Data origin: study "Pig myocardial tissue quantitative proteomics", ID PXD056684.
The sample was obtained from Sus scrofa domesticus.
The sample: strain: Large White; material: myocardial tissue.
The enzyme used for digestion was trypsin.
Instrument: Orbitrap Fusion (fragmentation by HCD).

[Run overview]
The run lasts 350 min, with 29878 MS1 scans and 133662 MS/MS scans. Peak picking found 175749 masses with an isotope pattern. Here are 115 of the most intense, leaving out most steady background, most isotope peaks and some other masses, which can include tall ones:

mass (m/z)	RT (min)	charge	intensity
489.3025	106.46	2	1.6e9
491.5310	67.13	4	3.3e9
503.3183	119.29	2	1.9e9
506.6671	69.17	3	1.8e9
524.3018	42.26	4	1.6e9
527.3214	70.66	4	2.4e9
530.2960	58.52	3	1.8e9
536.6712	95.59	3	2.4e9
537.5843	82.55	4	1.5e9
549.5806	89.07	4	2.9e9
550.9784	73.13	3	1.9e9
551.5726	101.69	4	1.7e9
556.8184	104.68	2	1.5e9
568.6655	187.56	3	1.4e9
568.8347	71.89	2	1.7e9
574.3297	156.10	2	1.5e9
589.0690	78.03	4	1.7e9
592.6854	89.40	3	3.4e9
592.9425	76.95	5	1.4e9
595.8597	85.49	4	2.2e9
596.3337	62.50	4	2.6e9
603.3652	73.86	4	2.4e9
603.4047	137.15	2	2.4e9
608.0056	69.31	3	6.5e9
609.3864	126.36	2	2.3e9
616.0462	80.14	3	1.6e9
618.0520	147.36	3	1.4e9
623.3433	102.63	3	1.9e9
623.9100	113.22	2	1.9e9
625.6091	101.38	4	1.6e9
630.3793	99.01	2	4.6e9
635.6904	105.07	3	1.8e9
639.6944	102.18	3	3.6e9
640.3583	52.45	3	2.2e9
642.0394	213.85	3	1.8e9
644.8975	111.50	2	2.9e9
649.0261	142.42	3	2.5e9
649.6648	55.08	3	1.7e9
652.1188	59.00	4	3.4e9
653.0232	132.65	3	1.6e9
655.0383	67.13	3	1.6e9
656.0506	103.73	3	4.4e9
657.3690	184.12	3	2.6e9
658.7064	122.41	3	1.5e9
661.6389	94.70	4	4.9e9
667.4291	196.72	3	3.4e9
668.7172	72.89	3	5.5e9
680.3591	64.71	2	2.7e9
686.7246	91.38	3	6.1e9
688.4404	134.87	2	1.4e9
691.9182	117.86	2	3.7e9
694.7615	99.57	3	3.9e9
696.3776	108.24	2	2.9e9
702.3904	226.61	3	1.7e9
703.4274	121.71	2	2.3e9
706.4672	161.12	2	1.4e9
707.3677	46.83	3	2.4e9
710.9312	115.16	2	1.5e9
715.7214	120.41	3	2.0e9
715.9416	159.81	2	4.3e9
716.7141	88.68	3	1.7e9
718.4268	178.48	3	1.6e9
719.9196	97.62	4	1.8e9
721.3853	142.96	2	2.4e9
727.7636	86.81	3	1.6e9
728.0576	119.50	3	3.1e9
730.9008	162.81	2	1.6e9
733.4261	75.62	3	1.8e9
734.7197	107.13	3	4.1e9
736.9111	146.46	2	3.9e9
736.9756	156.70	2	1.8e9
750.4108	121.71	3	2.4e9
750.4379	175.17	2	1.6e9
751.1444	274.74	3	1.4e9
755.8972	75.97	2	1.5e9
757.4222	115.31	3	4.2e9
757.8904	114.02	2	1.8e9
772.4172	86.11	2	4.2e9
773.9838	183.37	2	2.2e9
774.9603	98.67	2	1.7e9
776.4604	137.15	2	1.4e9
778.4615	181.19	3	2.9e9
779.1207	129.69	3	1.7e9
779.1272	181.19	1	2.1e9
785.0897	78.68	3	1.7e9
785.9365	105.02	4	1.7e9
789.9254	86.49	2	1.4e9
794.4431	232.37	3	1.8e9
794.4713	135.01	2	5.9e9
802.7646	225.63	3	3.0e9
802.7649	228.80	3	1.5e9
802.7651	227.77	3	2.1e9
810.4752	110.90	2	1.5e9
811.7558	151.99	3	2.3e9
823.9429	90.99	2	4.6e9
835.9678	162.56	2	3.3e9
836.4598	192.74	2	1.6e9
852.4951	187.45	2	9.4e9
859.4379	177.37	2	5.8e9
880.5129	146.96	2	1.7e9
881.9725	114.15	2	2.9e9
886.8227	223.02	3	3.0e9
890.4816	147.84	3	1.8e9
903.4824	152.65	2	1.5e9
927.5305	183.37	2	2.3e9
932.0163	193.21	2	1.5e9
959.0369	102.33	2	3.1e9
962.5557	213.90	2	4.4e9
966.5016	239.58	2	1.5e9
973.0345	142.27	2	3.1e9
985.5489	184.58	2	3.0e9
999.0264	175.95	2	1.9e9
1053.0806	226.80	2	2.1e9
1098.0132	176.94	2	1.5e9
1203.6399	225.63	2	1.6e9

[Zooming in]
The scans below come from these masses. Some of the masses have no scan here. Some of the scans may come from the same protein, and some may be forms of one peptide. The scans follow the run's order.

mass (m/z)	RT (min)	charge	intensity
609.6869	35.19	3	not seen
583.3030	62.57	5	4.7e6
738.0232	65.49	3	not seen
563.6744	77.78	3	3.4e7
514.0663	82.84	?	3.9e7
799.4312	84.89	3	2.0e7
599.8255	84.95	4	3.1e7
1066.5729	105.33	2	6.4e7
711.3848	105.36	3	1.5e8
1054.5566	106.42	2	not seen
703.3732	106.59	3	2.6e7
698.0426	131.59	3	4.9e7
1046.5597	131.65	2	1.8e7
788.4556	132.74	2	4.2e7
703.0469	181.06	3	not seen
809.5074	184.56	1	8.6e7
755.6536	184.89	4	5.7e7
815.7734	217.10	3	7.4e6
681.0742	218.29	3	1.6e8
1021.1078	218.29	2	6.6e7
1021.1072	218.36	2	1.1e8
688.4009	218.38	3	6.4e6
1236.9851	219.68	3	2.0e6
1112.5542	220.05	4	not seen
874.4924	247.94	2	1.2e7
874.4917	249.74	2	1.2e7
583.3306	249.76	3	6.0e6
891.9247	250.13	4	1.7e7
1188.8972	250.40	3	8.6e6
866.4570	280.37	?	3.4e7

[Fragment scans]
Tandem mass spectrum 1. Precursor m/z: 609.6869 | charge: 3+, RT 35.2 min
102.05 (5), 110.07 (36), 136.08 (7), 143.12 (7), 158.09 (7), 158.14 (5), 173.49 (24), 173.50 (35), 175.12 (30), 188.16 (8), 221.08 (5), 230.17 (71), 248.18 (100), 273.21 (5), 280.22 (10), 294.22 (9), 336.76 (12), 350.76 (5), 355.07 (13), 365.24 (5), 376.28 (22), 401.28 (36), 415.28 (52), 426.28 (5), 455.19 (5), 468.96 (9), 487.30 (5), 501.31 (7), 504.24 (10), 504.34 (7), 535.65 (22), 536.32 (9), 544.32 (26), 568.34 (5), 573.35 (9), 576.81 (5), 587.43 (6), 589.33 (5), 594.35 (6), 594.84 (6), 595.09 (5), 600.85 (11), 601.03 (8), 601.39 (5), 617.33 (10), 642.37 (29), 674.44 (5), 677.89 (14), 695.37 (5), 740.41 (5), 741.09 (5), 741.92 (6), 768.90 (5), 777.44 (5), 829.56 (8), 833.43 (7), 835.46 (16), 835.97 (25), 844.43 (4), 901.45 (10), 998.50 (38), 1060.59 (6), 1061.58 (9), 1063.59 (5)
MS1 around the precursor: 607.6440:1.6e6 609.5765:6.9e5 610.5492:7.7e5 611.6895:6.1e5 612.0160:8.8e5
Ions assigned:
175.12  y1 +R
544.32  y5
844.43  y9
901.45  y10 +G
998.50  y11 +P
587.43  b1 +[TMT6plex]-K[TMT6plex]
294.22  b1²⁺
350.76  b2²⁺ +L
829.56  b3 +E
415.28  b3²⁺
642.37  b9²⁺
677.89  b10²⁺ +A
741.92  b11²⁺ +Q
777.44  b12²⁺ +A
158.09  y1-NH3
455.19  internal PGGGAD
102.05  imm. E
230.17  tag ion
Leading candidate: [TMT6plex]-K[TMT6plex]LEPGGGADAQAVR
Certainty: 99%
Other candidates: none found
Protein: Filamin-C isoform b (A0A480U5F8)

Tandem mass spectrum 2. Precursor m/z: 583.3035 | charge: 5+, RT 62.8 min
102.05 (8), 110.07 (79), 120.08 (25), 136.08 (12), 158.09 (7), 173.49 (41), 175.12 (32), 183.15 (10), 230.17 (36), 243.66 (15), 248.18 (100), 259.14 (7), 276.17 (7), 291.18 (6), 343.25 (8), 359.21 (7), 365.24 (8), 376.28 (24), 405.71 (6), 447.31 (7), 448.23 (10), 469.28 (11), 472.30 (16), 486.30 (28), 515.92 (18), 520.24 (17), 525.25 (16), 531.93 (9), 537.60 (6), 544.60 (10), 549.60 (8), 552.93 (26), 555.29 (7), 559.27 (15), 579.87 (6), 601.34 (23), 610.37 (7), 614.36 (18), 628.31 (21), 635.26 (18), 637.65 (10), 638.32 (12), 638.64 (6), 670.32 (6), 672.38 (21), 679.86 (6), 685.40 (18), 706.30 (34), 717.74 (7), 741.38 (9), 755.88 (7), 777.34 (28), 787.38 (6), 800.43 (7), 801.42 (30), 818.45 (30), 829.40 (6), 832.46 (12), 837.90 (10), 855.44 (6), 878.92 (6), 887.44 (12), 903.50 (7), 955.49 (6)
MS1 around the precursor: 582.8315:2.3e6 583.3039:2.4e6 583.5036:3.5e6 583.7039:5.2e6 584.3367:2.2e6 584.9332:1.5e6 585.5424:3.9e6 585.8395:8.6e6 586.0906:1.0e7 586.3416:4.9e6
Ions assigned:
175.12  y1 +R
276.17  y2 +T
486.30  y4 +PI
243.66  y4²⁺
614.36  y6 +GA
685.40  y7 +A
832.46  y8 +F
903.50  y9 +A
405.71  b4²⁺
670.32  b9²⁺
787.38  b11²⁺ +PH
525.25  b11³⁺
837.90  b12²⁺ +T
887.44  b13²⁺ +V
637.65  b14³⁺ +H
158.09  y1-NH3
259.14  y2-NH3
469.28  y4-NH3
878.92  b13-NH3²⁺
102.05  imm. E
110.07  imm. H
120.08  imm. F
136.08  imm. Y
230.17  tag ion
Leading candidate: [TMT6plex]-C[Carbamidomethyl]TYRPVM[Oxidation]EGPHTVHVAFAGAPITR
Certainty: 99%
Other candidates: none found
Protein: Filamin-C isoform b (A0A480U5F8)

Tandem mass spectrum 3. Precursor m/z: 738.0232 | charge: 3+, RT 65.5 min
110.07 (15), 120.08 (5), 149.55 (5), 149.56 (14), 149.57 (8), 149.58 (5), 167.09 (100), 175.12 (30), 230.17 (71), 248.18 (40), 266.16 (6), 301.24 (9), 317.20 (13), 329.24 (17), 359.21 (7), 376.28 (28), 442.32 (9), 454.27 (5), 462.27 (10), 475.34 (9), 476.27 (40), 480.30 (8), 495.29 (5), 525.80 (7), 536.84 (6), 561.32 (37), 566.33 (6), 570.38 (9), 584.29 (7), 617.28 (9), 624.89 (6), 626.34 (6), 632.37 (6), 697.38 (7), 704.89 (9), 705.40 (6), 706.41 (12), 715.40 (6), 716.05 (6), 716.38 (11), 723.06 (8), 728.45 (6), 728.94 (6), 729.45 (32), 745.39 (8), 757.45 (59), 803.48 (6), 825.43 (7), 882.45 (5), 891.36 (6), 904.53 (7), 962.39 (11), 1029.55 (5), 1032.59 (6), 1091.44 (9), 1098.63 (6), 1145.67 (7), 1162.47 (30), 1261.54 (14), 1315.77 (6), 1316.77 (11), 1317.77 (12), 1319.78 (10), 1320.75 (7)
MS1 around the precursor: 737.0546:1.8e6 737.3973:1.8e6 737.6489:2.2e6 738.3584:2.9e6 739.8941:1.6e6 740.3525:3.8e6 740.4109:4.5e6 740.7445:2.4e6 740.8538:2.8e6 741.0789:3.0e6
Ions assigned:
175.12  y1 +R
617.28  y5
891.36  y7 +C[Carbamidomethyl]N
962.39  y8 +A
1091.44  y9 +E
1162.47  y10 +A
1261.54  y11 +V
317.20  b1 +[TMT6plex]-S
561.32  b3 +PF
757.45  b5 +PV
476.27  b6²⁺ +H[Carbamidomethyl]
525.80  b7²⁺ +V
1032.59  b7-H2O
729.45  a5
110.07  imm. H
120.08  imm. F
230.17  tag ion
Leading candidate: [TMT6plex]-SPFPVH[Carbamidomethyl]VAEAC[Carbamidomethyl]NPNAC[Carbamidomethyl]R
Certainty: 75%
Other candidates: none found
Protein: Filamin-C isoform b (A0A480U5F8), if the peptide is right

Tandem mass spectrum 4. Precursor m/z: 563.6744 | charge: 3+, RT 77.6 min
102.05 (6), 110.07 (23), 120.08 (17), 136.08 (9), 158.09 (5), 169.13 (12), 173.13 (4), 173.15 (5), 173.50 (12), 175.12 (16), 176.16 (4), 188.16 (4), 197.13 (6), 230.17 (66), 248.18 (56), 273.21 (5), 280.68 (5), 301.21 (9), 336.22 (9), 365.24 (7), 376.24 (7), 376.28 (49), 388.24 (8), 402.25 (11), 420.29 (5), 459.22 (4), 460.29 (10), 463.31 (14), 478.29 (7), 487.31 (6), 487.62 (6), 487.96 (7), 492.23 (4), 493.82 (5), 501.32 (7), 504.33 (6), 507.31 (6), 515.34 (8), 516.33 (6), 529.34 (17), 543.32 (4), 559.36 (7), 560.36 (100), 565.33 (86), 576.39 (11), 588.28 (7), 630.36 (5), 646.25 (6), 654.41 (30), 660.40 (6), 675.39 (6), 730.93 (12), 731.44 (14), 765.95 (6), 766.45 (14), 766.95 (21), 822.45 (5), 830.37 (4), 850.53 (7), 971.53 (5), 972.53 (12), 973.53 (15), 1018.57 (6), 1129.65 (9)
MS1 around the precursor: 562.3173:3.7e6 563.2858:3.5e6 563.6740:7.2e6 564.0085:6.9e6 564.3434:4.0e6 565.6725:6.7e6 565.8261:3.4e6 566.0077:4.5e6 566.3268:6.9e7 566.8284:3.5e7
Ions assigned:
376.28  y1 +K[TMT6plex]
463.31  y2 +S
560.36  y3 +P
280.68  y3²⁺
675.39  y4 +D
822.45  y5 +F
1018.57  y7 +PV
301.21  b1 +[TMT6plex]-A
402.25  b2 +T
515.34  b3 +I
336.22  b4²⁺ +R
1129.65  b8
565.33  b8²⁺
654.41  b4-NH3
376.24  b5-NH3²⁺
850.53  b6-NH3
273.21  a1
169.13  internal PV-CO
197.13  internal PV
459.22  internal PVFD
120.08  imm. F
230.17  tag ion
Leading candidate: [TMT6plex]-ATIRPVFDPSK[TMT6plex]
Certainty: 99%
Other candidates: none found
Protein: Filamin-C isoform b (A0A480U5F8)

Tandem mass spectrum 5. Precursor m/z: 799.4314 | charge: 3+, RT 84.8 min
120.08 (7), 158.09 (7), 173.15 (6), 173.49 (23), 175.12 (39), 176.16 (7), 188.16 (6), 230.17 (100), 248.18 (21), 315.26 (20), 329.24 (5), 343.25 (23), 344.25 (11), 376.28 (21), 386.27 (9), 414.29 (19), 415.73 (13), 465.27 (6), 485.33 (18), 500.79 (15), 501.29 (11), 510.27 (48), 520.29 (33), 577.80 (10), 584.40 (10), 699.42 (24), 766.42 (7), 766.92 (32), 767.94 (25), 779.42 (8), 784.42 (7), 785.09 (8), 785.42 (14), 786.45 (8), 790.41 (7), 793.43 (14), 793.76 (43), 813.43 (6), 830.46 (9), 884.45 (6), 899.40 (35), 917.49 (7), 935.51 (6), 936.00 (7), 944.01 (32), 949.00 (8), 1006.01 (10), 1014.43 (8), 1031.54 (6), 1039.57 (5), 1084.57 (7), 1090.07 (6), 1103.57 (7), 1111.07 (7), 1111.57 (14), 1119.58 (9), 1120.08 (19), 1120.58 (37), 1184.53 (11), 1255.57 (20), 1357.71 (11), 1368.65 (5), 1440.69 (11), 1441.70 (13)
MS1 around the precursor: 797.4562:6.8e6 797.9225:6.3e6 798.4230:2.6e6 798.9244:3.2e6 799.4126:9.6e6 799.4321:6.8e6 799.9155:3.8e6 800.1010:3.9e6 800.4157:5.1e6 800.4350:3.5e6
Ions assigned:
175.12  y1 +R
510.27  y4 +STF
1039.57  y7 +K[TMT6plex]GD
520.29  y7²⁺
577.80  y8²⁺ +D
1006.01  y16²⁺
386.27  b1 +[TMT6plex]-R
501.29  b2 +D
830.46  b5 +TVE
415.73  b5²⁺
465.27  b6²⁺ +V
500.79  b7²⁺ +A
1357.71  b10 +LED
944.01  b13²⁺ +K[TMT6plex]GD
158.09  y1-NH3
813.43  b5-NH3
935.51  b13-NH3²⁺
793.43  precursor-H2O³⁺
793.76  precursor-NH3³⁺
120.08  imm. F
230.17  tag ion
936.00  b13-NH3²⁺+i
Leading candidate: [TMT6plex]-RDTVEVALEDK[TMT6plex]GDSTFR
Certainty: 99%
Other candidates: none found
Protein: Filamin-C isoform b (A0A480U5F8)
Probably co-isolated: [TMT6plex]-IAAVDSMNQYTR, 2+, precursor 799.41. Ions: b2 414.29, b3 485.33, b4 584.40, b5 699.42, b6 786.45, y7 899.40, b7 917.49, y8 1014.43, b8 1031.54, y10 1184.53, y11 1255.57

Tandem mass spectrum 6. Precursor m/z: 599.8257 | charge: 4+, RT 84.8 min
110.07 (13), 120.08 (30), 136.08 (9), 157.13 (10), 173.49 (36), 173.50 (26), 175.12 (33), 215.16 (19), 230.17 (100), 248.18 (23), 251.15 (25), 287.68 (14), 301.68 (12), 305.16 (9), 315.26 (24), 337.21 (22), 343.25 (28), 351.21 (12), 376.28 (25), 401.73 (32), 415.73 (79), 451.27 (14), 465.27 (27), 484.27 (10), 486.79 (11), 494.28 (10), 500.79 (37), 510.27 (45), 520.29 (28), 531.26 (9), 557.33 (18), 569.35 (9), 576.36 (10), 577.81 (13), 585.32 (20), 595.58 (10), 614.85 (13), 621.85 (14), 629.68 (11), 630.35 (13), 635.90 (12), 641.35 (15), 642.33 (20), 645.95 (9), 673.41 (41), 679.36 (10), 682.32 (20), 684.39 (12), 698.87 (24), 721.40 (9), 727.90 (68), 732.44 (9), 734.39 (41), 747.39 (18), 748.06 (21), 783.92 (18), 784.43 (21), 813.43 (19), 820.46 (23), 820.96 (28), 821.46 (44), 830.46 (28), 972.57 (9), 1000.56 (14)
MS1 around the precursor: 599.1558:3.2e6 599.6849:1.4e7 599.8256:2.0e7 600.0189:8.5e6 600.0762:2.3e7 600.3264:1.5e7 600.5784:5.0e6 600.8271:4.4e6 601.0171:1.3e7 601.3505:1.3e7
Same neutral mass as scan 5, in a different charge state and at about the same time. Shared peaks include that scan's b5, b5²⁺, b6²⁺, b7²⁺, y1, y4, y7²⁺ and y8²⁺.
Ions assigned:
175.12  y1 +R
510.27  y4 +STF
682.32  y6 +GD
520.29  y7²⁺ +K[TMT6plex]
577.81  y8²⁺ +D
642.33  y9²⁺ +E
698.87  y10²⁺ +L
734.39  y11²⁺ +A
783.92  y12²⁺ +V
251.15  b2²⁺ +[TMT6plex]-RD
301.68  b3²⁺ +T
351.21  b4²⁺ +V
830.46  b5 +E
415.73  b5²⁺
465.27  b6²⁺ +V
1000.56  b7 +A
500.79  b7²⁺
557.33  b8²⁺ +L
621.85  b9²⁺ +E
679.36  b10²⁺ +D
629.68  b13³⁺ +K[TMT6plex]GD
305.16  y2-NH3
484.27  b2-NH3
585.32  b3-NH3
684.39  b4-NH3
813.43  b5-NH3
972.57  a7
120.08  imm. F
230.17  tag ion
Leading candidate: [TMT6plex]-RDTVEVALEDK[TMT6plex]GDSTFR
Certainty: 99%
Other candidates: none found
Protein: Filamin-C isoform b (A0A480U5F8)

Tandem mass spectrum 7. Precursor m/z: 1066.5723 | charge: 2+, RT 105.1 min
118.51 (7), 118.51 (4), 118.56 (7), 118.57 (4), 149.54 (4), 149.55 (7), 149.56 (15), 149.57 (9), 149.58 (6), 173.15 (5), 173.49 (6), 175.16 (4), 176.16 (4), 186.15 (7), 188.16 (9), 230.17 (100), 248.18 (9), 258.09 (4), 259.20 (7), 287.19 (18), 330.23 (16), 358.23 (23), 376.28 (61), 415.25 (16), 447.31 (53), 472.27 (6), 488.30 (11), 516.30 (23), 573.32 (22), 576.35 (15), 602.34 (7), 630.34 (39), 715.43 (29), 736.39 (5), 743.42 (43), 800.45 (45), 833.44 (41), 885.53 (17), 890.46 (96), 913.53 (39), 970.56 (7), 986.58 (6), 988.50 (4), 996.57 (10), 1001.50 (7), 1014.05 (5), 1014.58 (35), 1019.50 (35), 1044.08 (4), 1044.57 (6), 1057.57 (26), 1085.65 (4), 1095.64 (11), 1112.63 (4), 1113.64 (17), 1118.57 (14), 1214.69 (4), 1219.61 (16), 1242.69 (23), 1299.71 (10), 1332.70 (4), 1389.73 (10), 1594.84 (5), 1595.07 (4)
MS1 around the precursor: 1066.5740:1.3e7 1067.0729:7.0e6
Ions assigned:
376.28  y1 +K[TMT6plex]
447.31  y2 +A
576.35  y3 +E
736.39  y4 +C[Carbamidomethyl]
833.44  y5 +P
890.46  y6 +G
1019.50  y7 +E
1118.57  y8 +V
1219.61  y9 +T
1332.70  y10 +L
1389.73  y11 +G
287.19  b1 +[TMT6plex]-G
358.23  b2 +A
415.25  b3 +G
516.30  b4 +T
573.32  b5 +G
630.34  b6 +G
743.42  b7 +L
800.45  b8 +G
913.53  b9 +L
1014.58  b10 +T
1113.64  b11 +V
1242.69  b12 +E
1299.71  b13 +G
1001.50  y7-H2O
996.57  b10-H2O
1095.64  b11-H2O
259.20  a1
330.23  a2
488.30  a4
602.34  a6
715.43  a7
885.53  a9
986.58  a10
1085.65  a11
1214.69  a12
1057.57  precursor-H2O²⁺
258.09  internal PC[Carbamidomethyl]
230.17  tag ion
Leading candidate: [TMT6plex]-GAGTGGLGLTVEGPC[Carbamidomethyl]EAK[TMT6plex]
Certainty: 99%
Other candidates: none found
Protein: Filamin-C isoform b (A0A480U5F8)

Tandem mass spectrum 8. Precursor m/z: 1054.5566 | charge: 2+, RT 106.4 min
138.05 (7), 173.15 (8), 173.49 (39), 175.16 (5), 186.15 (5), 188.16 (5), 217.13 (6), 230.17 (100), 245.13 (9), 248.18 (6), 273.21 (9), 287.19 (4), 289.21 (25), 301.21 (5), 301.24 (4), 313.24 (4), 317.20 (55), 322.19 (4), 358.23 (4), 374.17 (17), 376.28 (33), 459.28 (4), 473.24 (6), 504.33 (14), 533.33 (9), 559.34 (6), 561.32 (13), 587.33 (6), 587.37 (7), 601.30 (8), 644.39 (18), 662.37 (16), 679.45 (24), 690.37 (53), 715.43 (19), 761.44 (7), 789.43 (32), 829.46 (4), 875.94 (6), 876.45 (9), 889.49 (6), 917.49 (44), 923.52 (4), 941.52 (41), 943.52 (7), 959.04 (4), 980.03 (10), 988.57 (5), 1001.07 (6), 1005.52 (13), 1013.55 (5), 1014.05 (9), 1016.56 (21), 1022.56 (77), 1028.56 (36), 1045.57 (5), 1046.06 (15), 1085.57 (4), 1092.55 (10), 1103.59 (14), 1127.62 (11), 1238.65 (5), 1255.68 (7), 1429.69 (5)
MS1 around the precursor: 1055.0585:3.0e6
Ions assigned:
376.28  y1 +K[TMT6plex]
504.33  y2 +Q
1005.52  y7
1092.55  y8 +S
317.20  b1 +[TMT6plex]-S
561.32  b3 +PF
690.37  b4 +E
789.43  b5 +V
917.49  b6 +Q
1016.56  b7 +V
1103.59  b8 +S
587.37  y3-CH4SO
644.39  y4-CH4SO
715.43  y5-CH4SO
941.52  y7-CH4SO
1028.56  y8-CH4SO
1127.62  y9-CH4SO
1255.68  y10-CH4SO
289.21  a1
533.33  a3
662.37  a4
761.44  a5
889.49  a6
988.57  a7
1022.56  precursor-CH4SO²⁺
374.17  internal PFE
473.24  internal PFEV
601.30  internal PFEVQ
230.17  tag ion
Leading candidate: [TMT6plex]-SPFEVQVSPEAGM[Oxidation]QK[TMT6plex]
Certainty: 99%
Other candidates: none found
Protein: Filamin-C isoform b (A0A480U5F8)

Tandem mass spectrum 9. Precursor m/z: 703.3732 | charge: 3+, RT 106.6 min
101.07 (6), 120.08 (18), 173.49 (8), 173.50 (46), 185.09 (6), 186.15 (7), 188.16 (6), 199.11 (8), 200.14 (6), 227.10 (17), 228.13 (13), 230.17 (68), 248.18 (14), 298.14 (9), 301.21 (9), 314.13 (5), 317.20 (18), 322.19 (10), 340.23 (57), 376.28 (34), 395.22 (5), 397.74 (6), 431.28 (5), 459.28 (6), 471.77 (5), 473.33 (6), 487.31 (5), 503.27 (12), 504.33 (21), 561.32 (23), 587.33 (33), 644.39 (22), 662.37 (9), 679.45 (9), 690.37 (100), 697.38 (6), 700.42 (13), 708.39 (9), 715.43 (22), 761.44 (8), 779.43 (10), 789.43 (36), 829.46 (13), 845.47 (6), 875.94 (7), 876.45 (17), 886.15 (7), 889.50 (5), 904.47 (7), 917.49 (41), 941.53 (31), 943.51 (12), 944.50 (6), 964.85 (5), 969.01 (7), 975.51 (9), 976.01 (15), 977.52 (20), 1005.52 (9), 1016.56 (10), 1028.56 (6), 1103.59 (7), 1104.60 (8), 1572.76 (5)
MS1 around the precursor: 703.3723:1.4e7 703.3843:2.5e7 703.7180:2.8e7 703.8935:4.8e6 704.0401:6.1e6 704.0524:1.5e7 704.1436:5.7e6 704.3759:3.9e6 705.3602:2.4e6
The same neutral mass as scan 8, at another charge and at about the same time. The peaks in common include scan 8's b4, b5, b6, b7, b8, y1, y2 and y7.
Ions assigned:
376.28  y1 +K[TMT6plex]
504.33  y2 +Q
708.39  y4 +GM[Oxidation]
779.43  y5 +A
1005.52  y7 +PE
503.27  y7²⁺
317.20  b1 +[TMT6plex]-S
561.32  b3 +PF
690.37  b4 +E
789.43  b5 +V
917.49  b6 +Q
1016.56  b7 +V
1103.59  b8 +S
487.31  y2-NH3
644.39  y4-CH4SO
715.43  y5-CH4SO
941.53  y7-CH4SO
1028.56  y8-CH4SO
662.37  a4
761.44  a5
889.50  a6
298.14  internal PEA
314.13  internal SPE
101.07  imm. Q
120.08  imm. F
230.17  tag ion
1104.60  b8+i
Leading candidate: [TMT6plex]-SPFEVQVSPEAGM[Oxidation]QK[TMT6plex]
Certainty: 99%
Other candidates: none found
Protein: Filamin-C isoform b (A0A480U5F8)

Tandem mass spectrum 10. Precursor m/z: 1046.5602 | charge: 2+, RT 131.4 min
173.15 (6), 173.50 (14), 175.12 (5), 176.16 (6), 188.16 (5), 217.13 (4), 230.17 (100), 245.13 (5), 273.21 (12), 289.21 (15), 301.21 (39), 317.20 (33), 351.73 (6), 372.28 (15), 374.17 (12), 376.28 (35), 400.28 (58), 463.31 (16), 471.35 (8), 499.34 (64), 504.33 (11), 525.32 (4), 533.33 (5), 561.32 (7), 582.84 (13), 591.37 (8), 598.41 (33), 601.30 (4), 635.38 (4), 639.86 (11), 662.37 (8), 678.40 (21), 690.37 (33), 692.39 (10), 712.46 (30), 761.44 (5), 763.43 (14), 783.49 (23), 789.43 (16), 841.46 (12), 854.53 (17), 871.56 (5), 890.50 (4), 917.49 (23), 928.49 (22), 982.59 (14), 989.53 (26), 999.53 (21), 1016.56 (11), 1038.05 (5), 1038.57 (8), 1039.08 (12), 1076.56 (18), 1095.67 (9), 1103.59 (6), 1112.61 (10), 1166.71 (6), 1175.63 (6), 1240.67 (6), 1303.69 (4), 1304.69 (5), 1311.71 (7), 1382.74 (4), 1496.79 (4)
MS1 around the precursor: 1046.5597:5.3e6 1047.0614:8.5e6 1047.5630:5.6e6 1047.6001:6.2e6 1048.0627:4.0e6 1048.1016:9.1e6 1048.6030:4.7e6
Against scan 9, the neutral mass is about 15.99 Da lighter. Shared peaks include that scan's b3, b4, b5, b6, b7, b8, y1 and y2. Moved by the same mass: scan 9's y4 to 692.39, y5 to 763.43, y7 to 989.53.
Ions assigned:
376.28  y1 +K[TMT6plex]
504.33  y2 +Q
635.38  y3 +M
692.39  y4 +G
763.43  y5 +A
989.53  y7 +PE
1076.56  y8 +S
1175.63  y9 +V
1303.69  y10 +Q
317.20  b1 +[TMT6plex]-S
561.32  b3 +PF
690.37  b4 +E
789.43  b5 +V
917.49  b6 +Q
1016.56  b7 +V
1103.59  b8 +S
999.53  b7-NH3
289.21  a1
533.33  a3
662.37  a4
761.44  a5
1038.05  precursor-NH3²⁺
374.17  internal PFE
601.30  internal PFEVQ
230.17  tag ion
1304.69  y10+i
Leading candidate: [TMT6plex]-SPFEVQVSPEAGMQK[TMT6plex]
Certainty: 99%
Other candidates: none found
Protein: Filamin-C isoform b (A0A480U5F8)

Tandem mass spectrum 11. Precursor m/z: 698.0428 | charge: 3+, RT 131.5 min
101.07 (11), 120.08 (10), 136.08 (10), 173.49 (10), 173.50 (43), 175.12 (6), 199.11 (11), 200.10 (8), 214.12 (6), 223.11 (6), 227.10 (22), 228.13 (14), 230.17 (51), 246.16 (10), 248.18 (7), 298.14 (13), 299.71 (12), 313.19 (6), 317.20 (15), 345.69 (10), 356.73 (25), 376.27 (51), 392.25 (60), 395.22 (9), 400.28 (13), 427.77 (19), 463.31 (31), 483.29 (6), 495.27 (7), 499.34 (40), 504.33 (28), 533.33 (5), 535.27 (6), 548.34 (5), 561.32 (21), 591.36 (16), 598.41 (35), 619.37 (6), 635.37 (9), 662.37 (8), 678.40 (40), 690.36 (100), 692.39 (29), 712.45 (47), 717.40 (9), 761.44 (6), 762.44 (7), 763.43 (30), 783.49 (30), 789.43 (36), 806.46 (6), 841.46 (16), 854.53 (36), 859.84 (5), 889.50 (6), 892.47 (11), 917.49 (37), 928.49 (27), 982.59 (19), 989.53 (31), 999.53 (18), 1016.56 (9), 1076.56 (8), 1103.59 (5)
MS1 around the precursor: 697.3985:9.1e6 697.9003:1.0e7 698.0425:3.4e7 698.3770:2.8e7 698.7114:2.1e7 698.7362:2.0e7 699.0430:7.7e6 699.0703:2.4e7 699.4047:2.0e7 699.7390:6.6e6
The same neutral mass as scan 10, in a different charge state and at about the same time. Shared peaks include scan 10's b8, y1, y2, y3, y4, y5, y7 and y8.
Ions assigned:
376.27  y1 +K[TMT6plex]
504.33  y2 +Q
635.37  y3 +M
692.39  y4 +G
763.43  y5 +A
892.47  y6 +E
989.53  y7 +P
495.27  y7²⁺
1076.56  y8 +S
317.20  b1 +[TMT6plex]-S
561.32  b3 +PF
690.36  b4 +E
789.43  b5 +V
917.49  b6 +Q
1016.56  b7 +V
1103.59  b8 +S
999.53  b7-NH3
533.33  a3
662.37  a4
761.44  a5
889.50  a6
298.14  internal PEA
101.07  imm. Q
120.08  imm. F
230.17  tag ion
Leading candidate: [TMT6plex]-SPFEVQVSPEAGMQK[TMT6plex]
Certainty: 99%
Other candidates: none found
Protein: Filamin-C isoform b (A0A480U5F8)
Probably co-isolated: [TMT6plex]-AVVVNAAQLASYSQSK[TMT6plex], 3+, precursor 698.74. Ions: b2 400.28, y2 463.31, b3 499.34, y3 591.36, b4 598.41, y4 678.40, b5 712.45, b6 783.49, y5 841.46, b7 854.53, y6 928.49, b8 982.59

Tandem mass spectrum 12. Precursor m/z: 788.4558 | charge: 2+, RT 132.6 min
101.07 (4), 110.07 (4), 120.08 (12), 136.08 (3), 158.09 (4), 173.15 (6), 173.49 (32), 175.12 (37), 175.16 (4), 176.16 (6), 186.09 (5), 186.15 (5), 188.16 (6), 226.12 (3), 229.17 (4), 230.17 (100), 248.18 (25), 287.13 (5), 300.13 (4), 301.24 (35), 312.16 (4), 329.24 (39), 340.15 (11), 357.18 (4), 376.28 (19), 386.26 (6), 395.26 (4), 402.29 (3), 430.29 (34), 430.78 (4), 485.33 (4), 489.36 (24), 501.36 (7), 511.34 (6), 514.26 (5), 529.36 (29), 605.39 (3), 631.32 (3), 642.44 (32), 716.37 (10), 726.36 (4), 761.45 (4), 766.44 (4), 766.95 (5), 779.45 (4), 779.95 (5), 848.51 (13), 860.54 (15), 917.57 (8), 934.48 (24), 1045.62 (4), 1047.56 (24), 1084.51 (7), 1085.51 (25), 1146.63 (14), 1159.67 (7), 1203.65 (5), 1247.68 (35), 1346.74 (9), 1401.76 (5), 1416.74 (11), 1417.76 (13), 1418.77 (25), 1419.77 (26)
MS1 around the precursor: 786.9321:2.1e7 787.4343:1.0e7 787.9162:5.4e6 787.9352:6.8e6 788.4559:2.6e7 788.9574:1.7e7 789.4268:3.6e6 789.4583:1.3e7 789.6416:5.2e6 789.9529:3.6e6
Ions assigned:
175.12  y1 +R
716.37  y6
934.48  y8 +FA
1047.56  y9 +L
1146.63  y10 +V
1247.68  y11 +T
329.24  b1 +[TMT6plex]-V
430.29  b2 +T
529.36  b3 +V
642.44  b4 +L
860.54  b6 +FA
917.57  b7 +G
1045.62  b8 +Q
1159.67  b9 +N
158.09  y1-NH3
287.13  y2-NH3
514.26  y4-NH3
511.34  b3-H2O
301.24  a1
402.29  a2
501.36  a3
779.45  precursor-H2O²⁺
779.95  precursor-NH3²⁺
186.09  internal GQ
300.13  internal GQN
357.18  internal NIE
101.07  imm. Q
120.08  imm. F
230.17  tag ion
Leading candidate: [TMT6plex]-VTVLFAGQNIER
Certainty: 99%
Other candidates: none found
Protein: Filamin-C isoform b (A0A480U5F8)

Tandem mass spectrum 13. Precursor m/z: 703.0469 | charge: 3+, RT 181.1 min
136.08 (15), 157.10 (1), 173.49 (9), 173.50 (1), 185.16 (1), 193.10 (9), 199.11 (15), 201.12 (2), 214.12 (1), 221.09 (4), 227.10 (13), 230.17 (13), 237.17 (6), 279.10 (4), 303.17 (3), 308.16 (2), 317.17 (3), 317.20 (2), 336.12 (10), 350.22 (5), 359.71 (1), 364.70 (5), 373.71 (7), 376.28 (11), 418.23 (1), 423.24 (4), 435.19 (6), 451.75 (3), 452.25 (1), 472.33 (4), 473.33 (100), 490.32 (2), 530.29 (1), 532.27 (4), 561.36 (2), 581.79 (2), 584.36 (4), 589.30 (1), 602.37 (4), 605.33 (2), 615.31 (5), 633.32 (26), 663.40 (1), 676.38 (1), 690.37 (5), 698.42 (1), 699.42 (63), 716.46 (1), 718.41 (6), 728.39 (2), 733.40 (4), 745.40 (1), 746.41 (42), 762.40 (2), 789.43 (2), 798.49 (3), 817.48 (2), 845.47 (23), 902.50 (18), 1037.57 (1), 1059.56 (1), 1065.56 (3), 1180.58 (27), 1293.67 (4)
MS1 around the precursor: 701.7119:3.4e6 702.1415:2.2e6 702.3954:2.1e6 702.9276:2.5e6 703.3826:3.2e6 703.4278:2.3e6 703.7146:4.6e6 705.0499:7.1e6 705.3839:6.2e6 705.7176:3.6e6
Ions assigned:
376.28  y1 +K[TMT6plex]
490.32  y2 +N
561.36  y3 +A
676.38  y4 +D
733.40  y5 +G
317.20  b1 +[TMT6plex]-S
690.37  b4 +PFE
789.43  b5 +V
1059.56  b8 +NVG
230.17  tag ion
Leading candidate: [TMT6plex]-SPFEVNVGMALGDANK[TMT6plex]
Certainty: 90%
Other candidates: none found
Protein: Filamin-C isoform b (A0A480U5F8)

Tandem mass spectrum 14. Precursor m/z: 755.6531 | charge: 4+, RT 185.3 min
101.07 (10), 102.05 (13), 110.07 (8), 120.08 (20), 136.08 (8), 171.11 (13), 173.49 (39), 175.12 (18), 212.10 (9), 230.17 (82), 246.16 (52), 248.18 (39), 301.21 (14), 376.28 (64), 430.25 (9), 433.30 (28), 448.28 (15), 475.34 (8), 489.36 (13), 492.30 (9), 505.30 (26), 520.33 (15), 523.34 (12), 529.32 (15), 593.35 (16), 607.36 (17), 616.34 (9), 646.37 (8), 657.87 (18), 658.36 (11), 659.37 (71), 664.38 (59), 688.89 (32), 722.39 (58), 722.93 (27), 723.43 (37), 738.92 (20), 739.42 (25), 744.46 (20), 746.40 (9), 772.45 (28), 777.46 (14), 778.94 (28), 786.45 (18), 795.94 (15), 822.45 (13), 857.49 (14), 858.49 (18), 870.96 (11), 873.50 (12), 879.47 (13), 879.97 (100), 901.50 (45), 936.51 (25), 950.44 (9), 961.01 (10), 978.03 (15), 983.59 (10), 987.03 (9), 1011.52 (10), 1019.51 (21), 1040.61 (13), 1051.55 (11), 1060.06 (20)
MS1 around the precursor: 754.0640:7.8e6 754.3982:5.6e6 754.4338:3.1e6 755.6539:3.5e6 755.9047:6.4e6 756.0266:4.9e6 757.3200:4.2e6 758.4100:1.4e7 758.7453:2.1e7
Ions assigned:
175.12  y1 +R
246.16  y2 +A
1019.51  y9
688.89  y10²⁺ +K[TMT6plex]
746.40  y11²⁺ +D
795.94  y12²⁺ +V
961.01  y15²⁺ +GC[Carbamidomethyl]I
1011.52  y16²⁺ +T
1060.06  y17²⁺ +P
301.21  b1 +[TMT6plex]-A
448.28  b2 +F
505.30  b3 +G
659.37  b5 +PG
772.45  b6 +L
901.50  b7 +E
1051.55  y17-NH3²⁺
744.46  a6
873.50  a7
212.10  internal GPG
102.05  imm. E
120.08  imm. F
230.17  tag ion
Leading candidate: [TMT6plex]-AFGPGLEPTGC[Carbamidomethyl]IVDK[TMT6plex]PAEFTIDAR
Certainty: 99%
Other candidates: none found
Protein: Filamin-C isoform b (A0A480U5F8)

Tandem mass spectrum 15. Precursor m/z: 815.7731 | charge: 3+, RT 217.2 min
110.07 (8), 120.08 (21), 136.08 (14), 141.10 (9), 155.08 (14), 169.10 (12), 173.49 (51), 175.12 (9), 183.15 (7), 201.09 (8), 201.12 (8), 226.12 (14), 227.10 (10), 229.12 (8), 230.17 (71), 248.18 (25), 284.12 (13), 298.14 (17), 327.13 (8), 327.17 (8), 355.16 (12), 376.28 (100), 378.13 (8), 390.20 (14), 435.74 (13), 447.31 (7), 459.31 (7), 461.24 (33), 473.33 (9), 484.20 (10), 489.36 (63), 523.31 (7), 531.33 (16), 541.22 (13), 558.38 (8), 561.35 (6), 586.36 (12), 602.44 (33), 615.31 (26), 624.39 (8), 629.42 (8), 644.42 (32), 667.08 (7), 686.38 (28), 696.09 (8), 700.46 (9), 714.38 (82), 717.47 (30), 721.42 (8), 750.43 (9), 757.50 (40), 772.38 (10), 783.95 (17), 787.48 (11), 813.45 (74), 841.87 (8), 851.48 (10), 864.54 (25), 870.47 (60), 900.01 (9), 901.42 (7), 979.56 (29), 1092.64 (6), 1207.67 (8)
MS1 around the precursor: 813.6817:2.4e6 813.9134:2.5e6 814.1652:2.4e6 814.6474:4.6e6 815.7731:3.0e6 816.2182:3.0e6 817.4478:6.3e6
Ions assigned:
376.28  y1 +K[TMT6plex]
489.36  y2 +I
602.44  y3 +I
717.47  y4 +D
864.54  y5 +F
979.56  y6 +D
1092.64  y7 +I
1207.67  y8 +D
390.20  b1 +[TMT6plex]-C[Carbamidomethyl]
461.24  b2 +A
615.31  b4 +PG
714.38  b5 +V
813.45  b6 +V
870.47  b7 +G
686.38  a5
141.10  internal AP-CO
155.08  internal PG
169.10  internal AP
201.09  internal AE
201.12  internal DI-CO
226.12  internal APG
229.12  internal DI
298.14  internal PAE
355.16  internal GPAE
378.13  internal DFD
484.20  internal PAEAD
120.08  imm. F
230.17  tag ion
Leading candidate: [TMT6plex]-C[Carbamidomethyl]APGVVGPAEADIDFDIIK[TMT6plex]
Certainty: 99%
Other candidates: none found
Protein: Filamin-C isoform b (A0A480U5F8)

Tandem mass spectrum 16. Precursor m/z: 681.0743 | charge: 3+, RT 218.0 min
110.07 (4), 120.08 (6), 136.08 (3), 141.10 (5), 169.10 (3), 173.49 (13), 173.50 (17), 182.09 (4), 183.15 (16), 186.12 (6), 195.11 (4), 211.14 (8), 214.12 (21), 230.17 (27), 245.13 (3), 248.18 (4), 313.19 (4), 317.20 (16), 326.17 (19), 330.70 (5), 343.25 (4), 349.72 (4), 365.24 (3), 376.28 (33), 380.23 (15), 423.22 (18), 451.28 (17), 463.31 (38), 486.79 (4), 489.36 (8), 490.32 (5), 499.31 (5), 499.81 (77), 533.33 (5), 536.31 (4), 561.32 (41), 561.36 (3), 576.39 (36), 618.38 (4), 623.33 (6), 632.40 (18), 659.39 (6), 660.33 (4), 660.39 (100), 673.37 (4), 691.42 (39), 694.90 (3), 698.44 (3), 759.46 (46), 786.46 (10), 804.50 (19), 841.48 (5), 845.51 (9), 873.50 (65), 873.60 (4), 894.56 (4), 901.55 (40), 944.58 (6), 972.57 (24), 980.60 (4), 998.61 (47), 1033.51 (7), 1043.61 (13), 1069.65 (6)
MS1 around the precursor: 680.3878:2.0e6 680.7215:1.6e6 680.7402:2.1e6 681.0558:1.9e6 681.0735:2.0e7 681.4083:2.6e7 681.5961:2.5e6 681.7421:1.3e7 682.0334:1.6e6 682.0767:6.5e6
Ions assigned:
376.28  y1 +K[TMT6plex]
463.31  y2 +S
576.39  y3 +L
691.42  y4 +D
804.50  y5 +L
901.55  y6 +P
451.28  y6²⁺
998.61  y7 +P
499.81  y7²⁺
1069.65  y8 +A
317.20  b1 +[TMT6plex]-S
561.32  b3 +PF
660.39  b4 +V
759.46  b5 +V
873.50  b6 +N
972.57  b7 +V
1043.61  b8 +A
980.60  y7-H2O
533.33  a3
632.40  a4
845.51  a6
944.58  a7
141.10  internal AP-CO
169.10  internal AP
183.15  internal PL-CO
186.12  internal VN-CO
195.11  internal PP
211.14  internal PL
214.12  internal VN
245.13  internal PF
313.19  internal VVN
326.17  internal PLD
423.22  internal PPLD
536.31  internal PPLDL
120.08  imm. F
230.17  tag ion
Leading candidate: [TMT6plex]-SPFVVNVAPPLDLSK[TMT6plex]
Certainty: 99%
Other candidates: none found
Protein: Filamin-C isoform b (A0A480U5F8)

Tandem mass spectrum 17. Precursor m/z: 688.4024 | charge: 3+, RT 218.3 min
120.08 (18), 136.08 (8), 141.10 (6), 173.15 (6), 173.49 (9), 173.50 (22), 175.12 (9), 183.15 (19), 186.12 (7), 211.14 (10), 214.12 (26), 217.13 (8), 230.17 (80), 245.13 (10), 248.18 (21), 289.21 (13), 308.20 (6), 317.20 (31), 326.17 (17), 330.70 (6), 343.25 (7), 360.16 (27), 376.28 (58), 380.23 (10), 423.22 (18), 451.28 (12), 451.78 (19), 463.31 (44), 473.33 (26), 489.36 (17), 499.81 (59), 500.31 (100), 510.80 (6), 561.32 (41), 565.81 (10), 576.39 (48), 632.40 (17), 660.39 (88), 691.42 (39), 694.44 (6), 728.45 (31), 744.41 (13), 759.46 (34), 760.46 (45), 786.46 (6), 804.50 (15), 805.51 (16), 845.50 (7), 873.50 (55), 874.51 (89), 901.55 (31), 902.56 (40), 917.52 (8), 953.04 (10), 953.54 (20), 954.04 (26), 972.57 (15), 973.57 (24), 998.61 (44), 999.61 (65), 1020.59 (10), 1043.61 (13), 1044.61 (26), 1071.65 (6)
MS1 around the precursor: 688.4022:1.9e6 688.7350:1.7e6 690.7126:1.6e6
Ions assigned: no assignments
Leading candidate: no peptide assigned

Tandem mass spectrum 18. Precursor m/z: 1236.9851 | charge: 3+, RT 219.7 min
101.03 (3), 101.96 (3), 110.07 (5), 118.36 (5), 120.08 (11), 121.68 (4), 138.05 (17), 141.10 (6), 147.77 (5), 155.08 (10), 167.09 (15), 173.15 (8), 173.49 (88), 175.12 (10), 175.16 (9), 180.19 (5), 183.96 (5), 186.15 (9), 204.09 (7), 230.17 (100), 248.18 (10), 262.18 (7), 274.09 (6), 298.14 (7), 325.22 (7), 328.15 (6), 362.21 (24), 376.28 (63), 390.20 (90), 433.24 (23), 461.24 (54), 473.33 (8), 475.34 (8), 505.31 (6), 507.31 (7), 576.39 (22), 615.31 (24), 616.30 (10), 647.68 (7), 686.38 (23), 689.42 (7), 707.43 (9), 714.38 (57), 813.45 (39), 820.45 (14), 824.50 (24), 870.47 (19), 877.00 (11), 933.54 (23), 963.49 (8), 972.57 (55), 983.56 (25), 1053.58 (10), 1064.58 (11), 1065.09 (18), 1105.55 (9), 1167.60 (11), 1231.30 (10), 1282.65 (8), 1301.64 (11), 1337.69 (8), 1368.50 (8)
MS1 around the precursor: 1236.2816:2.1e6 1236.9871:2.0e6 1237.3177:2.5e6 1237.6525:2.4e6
Against scan 15, this peptide measures about 1263.64 Da heavier. The peaks in common include scan 15's b1, b2, b4, b5, b6, b7 and y1.
Ions assigned:
376.28  y1 +K[TMT6plex]
475.34  y2 +V
576.39  y3 +T
824.50  y5 +TF
1053.58  y7 +ND
1282.65  y9 +ND
820.45  y10²⁺ +K[TMT6plex]
877.00  y11²⁺ +I
933.54  y12²⁺ +I
1064.58  y14²⁺ +FD
390.20  b1 +[TMT6plex]-C[Carbamidomethyl]
461.24  b2 +A
615.31  b4 +PG
714.38  b5 +V
813.45  b6 +V
870.47  b7 +G
1167.60  b10 +PAE
362.21  a1
433.24  a2
686.38  a5
1231.30  precursor-NH3³⁺
155.08  internal PG
298.14  internal PAE
120.08  imm. F
230.17  tag ion
1065.09  y14²⁺+i
Leading candidate: [TMT6plex]-C[Carbamidomethyl]APGVVGPAEADIDFDIIK[TMT6plex]NDNDTFTVK[TMT6plex]
Certainty: 99%
Other candidates: none found
Protein: Filamin-C isoform b (A0A480U5F8)

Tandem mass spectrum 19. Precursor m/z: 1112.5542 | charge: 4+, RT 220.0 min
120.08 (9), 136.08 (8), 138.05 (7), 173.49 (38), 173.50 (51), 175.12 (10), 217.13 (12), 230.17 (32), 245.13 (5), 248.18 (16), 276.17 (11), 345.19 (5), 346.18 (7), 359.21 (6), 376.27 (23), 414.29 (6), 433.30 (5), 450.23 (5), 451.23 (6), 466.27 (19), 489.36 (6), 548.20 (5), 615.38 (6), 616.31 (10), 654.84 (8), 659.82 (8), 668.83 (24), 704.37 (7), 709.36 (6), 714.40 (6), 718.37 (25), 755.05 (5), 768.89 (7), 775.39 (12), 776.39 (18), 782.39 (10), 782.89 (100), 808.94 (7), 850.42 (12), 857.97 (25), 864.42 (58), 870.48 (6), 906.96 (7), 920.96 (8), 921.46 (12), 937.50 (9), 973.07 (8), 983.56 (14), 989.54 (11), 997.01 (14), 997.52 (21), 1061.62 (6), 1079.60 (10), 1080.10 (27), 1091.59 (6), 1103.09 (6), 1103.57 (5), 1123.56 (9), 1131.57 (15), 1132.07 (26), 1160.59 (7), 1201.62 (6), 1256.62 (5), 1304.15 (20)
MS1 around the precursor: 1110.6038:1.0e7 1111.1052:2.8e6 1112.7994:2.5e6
Ions assigned:
175.12  y1 +R
870.48  y8
857.97  y16²⁺
997.01  y18²⁺ +YD
1131.57  y21²⁺ +PGD
1304.15  y24²⁺ +PFT
345.19  b1 +[TMT6plex]-D
466.27  b4²⁺ +NK[TMT6plex]D
668.83  b8²⁺
718.37  b9²⁺ +V
782.89  b10²⁺ +E
864.42  b11²⁺ +Y
920.96  b12²⁺ +I
245.13  y4-NH3²⁺
659.82  b8-H2O²⁺
709.36  b9-H2O²⁺
346.18  internal PFT
548.20  internal PGDYD
120.08  imm. F
136.08  imm. Y
230.17  tag ion
921.46  b12²⁺+i
997.52  y18²⁺+i
1132.07  y21²⁺+i
Leading candidate: [TMT6plex]-DNK[TMT6plex]DGSC[Carbamidomethyl]TVEYIPFTPGDYDVNITFGGRPIPGSPFR
Certainty: 90%
Other candidates: none found
Protein: Filamin-C isoform b (A0A480U5F8)

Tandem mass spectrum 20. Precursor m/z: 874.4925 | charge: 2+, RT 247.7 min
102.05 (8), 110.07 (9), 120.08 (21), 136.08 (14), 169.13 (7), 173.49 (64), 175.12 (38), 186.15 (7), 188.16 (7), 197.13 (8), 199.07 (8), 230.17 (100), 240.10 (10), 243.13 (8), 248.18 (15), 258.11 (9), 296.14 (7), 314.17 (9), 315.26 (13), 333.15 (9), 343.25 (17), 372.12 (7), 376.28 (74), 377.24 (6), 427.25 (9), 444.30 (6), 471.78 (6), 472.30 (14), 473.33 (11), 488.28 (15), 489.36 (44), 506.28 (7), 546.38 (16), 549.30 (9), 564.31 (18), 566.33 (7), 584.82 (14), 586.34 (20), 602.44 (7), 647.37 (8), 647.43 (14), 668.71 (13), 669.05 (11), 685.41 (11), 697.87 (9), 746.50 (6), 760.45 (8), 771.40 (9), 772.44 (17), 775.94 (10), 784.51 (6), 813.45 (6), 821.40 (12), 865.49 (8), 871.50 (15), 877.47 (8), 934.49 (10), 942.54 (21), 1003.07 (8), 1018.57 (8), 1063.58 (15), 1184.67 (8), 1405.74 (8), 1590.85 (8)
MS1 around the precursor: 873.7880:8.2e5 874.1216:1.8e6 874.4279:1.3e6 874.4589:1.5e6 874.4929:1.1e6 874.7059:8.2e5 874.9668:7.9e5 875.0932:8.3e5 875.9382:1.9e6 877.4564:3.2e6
Ions assigned:
175.12  y1 +R
564.31  y4 +FLE
877.47  y7 +ALE
1063.58  y9 +SV
1405.74  y12 +ENV
343.25  b1 +[TMT6plex]-L
472.30  b2 +E
586.34  b3 +N
685.41  b4 +V
772.44  b5 +S
871.50  b6 +V
942.54  b7 +A
1184.67  b9 +LE
315.26  a1
444.30  a2
865.49  precursor-H2O²⁺
314.17  internal ALE
102.05  imm. E
120.08  imm. F
230.17  tag ion
Leading candidate: [TMT6plex]-LENVSVALEFLER
Certainty: 99%
Other candidates: none found
Protein: Filamin-C isoform b (A0A480U5F8)
Probably co-isolated: [TMT6plex]-QFAAIHAEAPEFMEM[Oxidation]SVEQEILVTGIK[TMT6plex], 4+, precursor 873.96. Ions: y1 376.28, y2 489.36, y3 546.38, b4 647.37, y4 647.43, y5 746.50, b5 760.45

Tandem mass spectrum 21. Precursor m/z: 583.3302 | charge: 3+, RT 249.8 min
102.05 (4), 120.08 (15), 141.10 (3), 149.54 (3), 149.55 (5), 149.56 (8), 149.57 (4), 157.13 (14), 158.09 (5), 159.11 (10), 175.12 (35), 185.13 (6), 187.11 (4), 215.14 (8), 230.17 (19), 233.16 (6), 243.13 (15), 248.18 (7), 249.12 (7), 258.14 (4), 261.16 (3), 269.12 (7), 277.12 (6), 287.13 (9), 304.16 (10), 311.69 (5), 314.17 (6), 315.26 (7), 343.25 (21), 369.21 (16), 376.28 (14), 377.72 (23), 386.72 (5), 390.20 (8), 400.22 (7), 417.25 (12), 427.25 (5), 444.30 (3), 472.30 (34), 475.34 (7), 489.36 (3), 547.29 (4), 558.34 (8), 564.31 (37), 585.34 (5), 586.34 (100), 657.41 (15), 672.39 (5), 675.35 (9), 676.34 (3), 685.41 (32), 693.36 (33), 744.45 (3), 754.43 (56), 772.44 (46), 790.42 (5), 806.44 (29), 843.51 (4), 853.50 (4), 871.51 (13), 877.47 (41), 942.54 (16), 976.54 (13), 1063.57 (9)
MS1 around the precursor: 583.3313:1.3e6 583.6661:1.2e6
The same neutral mass as scan 20, at another charge, but 2 min later. Shared peaks include that scan's b4, b5, b6, b7, y1, y4, y7 and y9.
Ions assigned:
175.12  y1 +R
304.16  y2 +E
417.25  y3 +L
564.31  y4 +F
693.36  y5 +E
806.44  y6 +L
877.47  y7 +A
976.54  y8 +V
1063.57  y9 +S
343.25  b1 +[TMT6plex]-L
472.30  b2 +E
586.34  b3 +N
685.41  b4 +V
772.44  b5 +S
871.51  b6 +V
942.54  b7 +A
158.09  y1-NH3
287.13  y2-NH3
400.22  y3-NH3
547.29  y4-NH3
675.35  y5-H2O
754.43  b5-H2O
853.50  b6-H2O
315.26  a1
444.30  a2
558.34  a3
657.41  a4
744.45  a5
843.51  a6
157.13  internal AL-CO
159.11  internal VS-CO
185.13  internal AL
187.11  internal VS
215.14  internal LE-CO
233.16  internal FL-CO
243.13  internal LE
249.12  internal EF-CO
258.14  internal SVA
261.16  internal FL
277.12  internal EF
314.17  internal ALE
390.20  internal LEF
102.05  imm. E
120.08  imm. F
230.17  tag ion
Leading candidate: [TMT6plex]-LENVSVALEFLER
Certainty: 99%
Other candidates: none found
Protein: Filamin-C isoform b (A0A480U5F8)

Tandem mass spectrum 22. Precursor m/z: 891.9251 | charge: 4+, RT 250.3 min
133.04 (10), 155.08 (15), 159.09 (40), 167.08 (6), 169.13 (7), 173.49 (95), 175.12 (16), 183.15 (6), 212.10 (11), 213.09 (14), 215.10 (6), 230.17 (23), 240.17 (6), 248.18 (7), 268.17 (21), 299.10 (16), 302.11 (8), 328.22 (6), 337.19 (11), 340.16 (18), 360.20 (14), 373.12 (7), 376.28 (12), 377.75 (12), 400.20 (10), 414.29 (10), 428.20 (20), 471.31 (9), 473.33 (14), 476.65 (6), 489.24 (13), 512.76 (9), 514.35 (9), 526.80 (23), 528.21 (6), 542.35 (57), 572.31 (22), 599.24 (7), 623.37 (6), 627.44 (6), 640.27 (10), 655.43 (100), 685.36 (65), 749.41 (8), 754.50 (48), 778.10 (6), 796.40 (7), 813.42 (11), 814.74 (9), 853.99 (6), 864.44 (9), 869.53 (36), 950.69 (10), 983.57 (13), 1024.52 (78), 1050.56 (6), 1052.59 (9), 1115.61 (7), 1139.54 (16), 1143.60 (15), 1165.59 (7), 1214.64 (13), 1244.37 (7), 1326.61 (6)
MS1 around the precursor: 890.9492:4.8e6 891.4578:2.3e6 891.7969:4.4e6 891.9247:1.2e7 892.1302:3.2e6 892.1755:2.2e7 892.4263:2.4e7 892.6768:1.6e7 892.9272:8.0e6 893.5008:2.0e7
Ions assigned:
175.12  y1 +R
360.20  y3 +NA
489.24  y4 +E
685.36  y6 +PV
813.42  y7 +Q
1024.52  y9 +PN
512.76  y9²⁺
1139.54  y10 +D
414.29  b2 +[TMT6plex]-AL
471.31  b3 +G
542.35  b4 +A
655.43  b5 +L
754.50  b6 +V
869.53  b7 +D
983.57  b8 +N
1143.60  b9 +C[Carbamidomethyl]
1214.64  b10 +A
796.40  y7-NH3
514.35  a4
627.44  a5
1115.61  a9
155.08  internal PG
212.10  internal PN
213.09  internal PD
215.10  internal VD
268.17  internal PGL
302.11  internal DW
340.16  internal PNQ
373.12  internal C[Carbamidomethyl]PD
428.20  internal PGLC[Carbamidomethyl]
528.21  internal PDWE
599.24  internal PDWEA
640.27  internal PGLC[Carbamidomethyl]PD
133.04  imm. C(cam)
159.09  imm. W
230.17  tag ion
Leading candidate: [TMT6plex]-ALGALVDNC[Carbamidomethyl]APGLC[Carbamidomethyl]PDWEAWDPNQPVENAR
Certainty: 99%
Other candidates: none found
Protein: Filamin-C isoform b (A0A480U5F8)

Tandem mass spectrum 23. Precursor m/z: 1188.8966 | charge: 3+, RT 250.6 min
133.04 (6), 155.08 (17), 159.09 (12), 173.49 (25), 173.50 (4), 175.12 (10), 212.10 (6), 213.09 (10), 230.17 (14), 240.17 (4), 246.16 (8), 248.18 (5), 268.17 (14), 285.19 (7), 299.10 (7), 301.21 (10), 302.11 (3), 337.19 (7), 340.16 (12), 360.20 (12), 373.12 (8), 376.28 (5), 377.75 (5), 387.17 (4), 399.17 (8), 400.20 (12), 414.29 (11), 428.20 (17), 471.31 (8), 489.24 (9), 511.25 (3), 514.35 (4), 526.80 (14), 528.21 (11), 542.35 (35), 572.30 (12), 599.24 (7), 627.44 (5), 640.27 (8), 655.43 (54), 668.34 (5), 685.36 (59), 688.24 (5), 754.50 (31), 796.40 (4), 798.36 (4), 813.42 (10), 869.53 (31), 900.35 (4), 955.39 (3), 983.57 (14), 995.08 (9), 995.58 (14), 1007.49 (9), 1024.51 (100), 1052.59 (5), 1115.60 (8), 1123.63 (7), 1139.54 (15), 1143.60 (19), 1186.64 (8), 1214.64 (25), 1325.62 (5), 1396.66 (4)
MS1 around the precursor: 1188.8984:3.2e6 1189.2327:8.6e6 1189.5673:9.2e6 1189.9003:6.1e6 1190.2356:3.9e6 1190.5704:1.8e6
The same neutral mass as scan 22, in a different charge state and at about the same time. The peaks in common include that scan's b10, y1, y3, y4, y6, y7, y9 and y10.
Ions assigned:
175.12  y1 +R
246.16  y2 +A
360.20  y3 +N
489.24  y4 +E
685.36  y6 +PV
813.42  y7 +Q
1024.51  y9 +PN
1139.54  y10 +D
1325.62  y11 +W
1396.66  y12 +A
301.21  b1 +[TMT6plex]-A
414.29  b2 +L
471.31  b3 +G
542.35  b4 +A
655.43  b5 +L
754.50  b6 +V
869.53  b7 +D
983.57  b8 +N
1143.60  b9 +C[Carbamidomethyl]
1214.64  b10 +A
668.34  y6-NH3
796.40  y7-NH3
1007.49  y9-NH3
514.35  a4
627.44  a5
1115.60  a9
1186.64  a10
155.08  internal PG
212.10  internal PN
213.09  internal PD
268.17  internal PGL
302.11  internal DW
340.16  internal PNQ
373.12  internal C[Carbamidomethyl]PD
387.17  internal WEA
399.17  internal PDW
428.20  internal PGLC[Carbamidomethyl]
511.25  internal PVENA
528.21  internal PDWE
599.24  internal PDWEA
640.27  internal PGLC[Carbamidomethyl]PD
133.04  imm. C(cam)
159.09  imm. W
230.17  tag ion
Leading candidate: [TMT6plex]-ALGALVDNC[Carbamidomethyl]APGLC[Carbamidomethyl]PDWEAWDPNQPVENAR
Certainty: 99%
Other candidates: none found
Protein: Filamin-C isoform b (A0A480U5F8)

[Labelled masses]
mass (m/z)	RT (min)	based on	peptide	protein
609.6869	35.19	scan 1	[TMT6plex]-K[TMT6plex]LEPGGGADAQAVR	Filamin-C isoform b (A0A480U5F8)
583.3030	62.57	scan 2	[TMT6plex]-C[Carbamidomethyl]TYRPVM[Oxidation]EGPHTVHVAFAGAPITR	Filamin-C isoform b (A0A480U5F8)
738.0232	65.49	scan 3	[TMT6plex]-SPFPVH[Carbamidomethyl]VAEAC[Carbamidomethyl]NPNAC[Carbamidomethyl]R (uncertain)	Filamin-C isoform b (A0A480U5F8), if the peptide is right
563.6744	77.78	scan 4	[TMT6plex]-ATIRPVFDPSK[TMT6plex]	Filamin-C isoform b (A0A480U5F8)
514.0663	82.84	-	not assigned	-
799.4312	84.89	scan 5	[TMT6plex]-RDTVEVALEDK[TMT6plex]GDSTFR	Filamin-C isoform b (A0A480U5F8)
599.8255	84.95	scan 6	[TMT6plex]-RDTVEVALEDK[TMT6plex]GDSTFR	Filamin-C isoform b (A0A480U5F8)
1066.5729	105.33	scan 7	[TMT6plex]-GAGTGGLGLTVEGPC[Carbamidomethyl]EAK[TMT6plex]	Filamin-C isoform b (A0A480U5F8)
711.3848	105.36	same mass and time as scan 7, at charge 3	[TMT6plex]-GAGTGGLGLTVEGPC[Carbamidomethyl]EAK[TMT6plex]	Filamin-C isoform b (A0A480U5F8)
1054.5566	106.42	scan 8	[TMT6plex]-SPFEVQVSPEAGM[Oxidation]QK[TMT6plex]	Filamin-C isoform b (A0A480U5F8)
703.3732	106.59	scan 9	[TMT6plex]-SPFEVQVSPEAGM[Oxidation]QK[TMT6plex]	Filamin-C isoform b (A0A480U5F8)
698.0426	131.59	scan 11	[TMT6plex]-SPFEVQVSPEAGMQK[TMT6plex]	Filamin-C isoform b (A0A480U5F8)
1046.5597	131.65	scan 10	[TMT6plex]-SPFEVQVSPEAGMQK[TMT6plex]	Filamin-C isoform b (A0A480U5F8)
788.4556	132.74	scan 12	[TMT6plex]-VTVLFAGQNIER	Filamin-C isoform b (A0A480U5F8)
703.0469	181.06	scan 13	[TMT6plex]-SPFEVNVGMALGDANK[TMT6plex]	Filamin-C isoform b (A0A480U5F8)
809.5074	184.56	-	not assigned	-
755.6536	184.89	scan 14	[TMT6plex]-AFGPGLEPTGC[Carbamidomethyl]IVDK[TMT6plex]PAEFTIDAR	Filamin-C isoform b (A0A480U5F8)
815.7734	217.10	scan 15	[TMT6plex]-C[Carbamidomethyl]APGVVGPAEADIDFDIIK[TMT6plex]	Filamin-C isoform b (A0A480U5F8)
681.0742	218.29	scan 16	[TMT6plex]-SPFVVNVAPPLDLSK[TMT6plex]	Filamin-C isoform b (A0A480U5F8)
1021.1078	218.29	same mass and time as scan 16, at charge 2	[TMT6plex]-SPFVVNVAPPLDLSK[TMT6plex]	Filamin-C isoform b (A0A480U5F8)
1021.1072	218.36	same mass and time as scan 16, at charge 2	[TMT6plex]-SPFVVNVAPPLDLSK[TMT6plex]	Filamin-C isoform b (A0A480U5F8)
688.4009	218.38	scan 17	not assigned	-
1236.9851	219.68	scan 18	[TMT6plex]-C[Carbamidomethyl]APGVVGPAEADIDFDIIK[TMT6plex]NDNDTFTVK[TMT6plex]	Filamin-C isoform b (A0A480U5F8)
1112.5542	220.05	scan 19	[TMT6plex]-DNK[TMT6plex]DGSC[Carbamidomethyl]TVEYIPFTPGDYDVNITFGGRPIPGSPFR	Filamin-C isoform b (A0A480U5F8)
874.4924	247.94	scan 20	[TMT6plex]-LENVSVALEFLER	Filamin-C isoform b (A0A480U5F8)
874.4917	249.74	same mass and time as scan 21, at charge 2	[TMT6plex]-LENVSVALEFLER	Filamin-C isoform b (A0A480U5F8)
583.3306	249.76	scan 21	[TMT6plex]-LENVSVALEFLER	Filamin-C isoform b (A0A480U5F8)
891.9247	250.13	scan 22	[TMT6plex]-ALGALVDNC[Carbamidomethyl]APGLC[Carbamidomethyl]PDWEAWDPNQPVENAR	Filamin-C isoform b (A0A480U5F8)
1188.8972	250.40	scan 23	[TMT6plex]-ALGALVDNC[Carbamidomethyl]APGLC[Carbamidomethyl]PDWEAWDPNQPVENAR	Filamin-C isoform b (A0A480U5F8)
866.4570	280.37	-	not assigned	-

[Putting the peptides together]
- Scans 1, 2, 4, 5, 6, 7, 8, 9, 10, 11, 12, 13, 14, 15, 16, 18, 19, 20, 21, 22 and 23: 15 peptides of Filamin-C isoform b (A0A480U5F8). These scans cover residues 98-110, 191-220, 351-378, 422-462, 560-574, 673-696, 806-833, 955-969, 1015-1028, 1090-1107, 1148-1158 and 1400-1435 of its 2693 residues. Scan 3 may belong here too.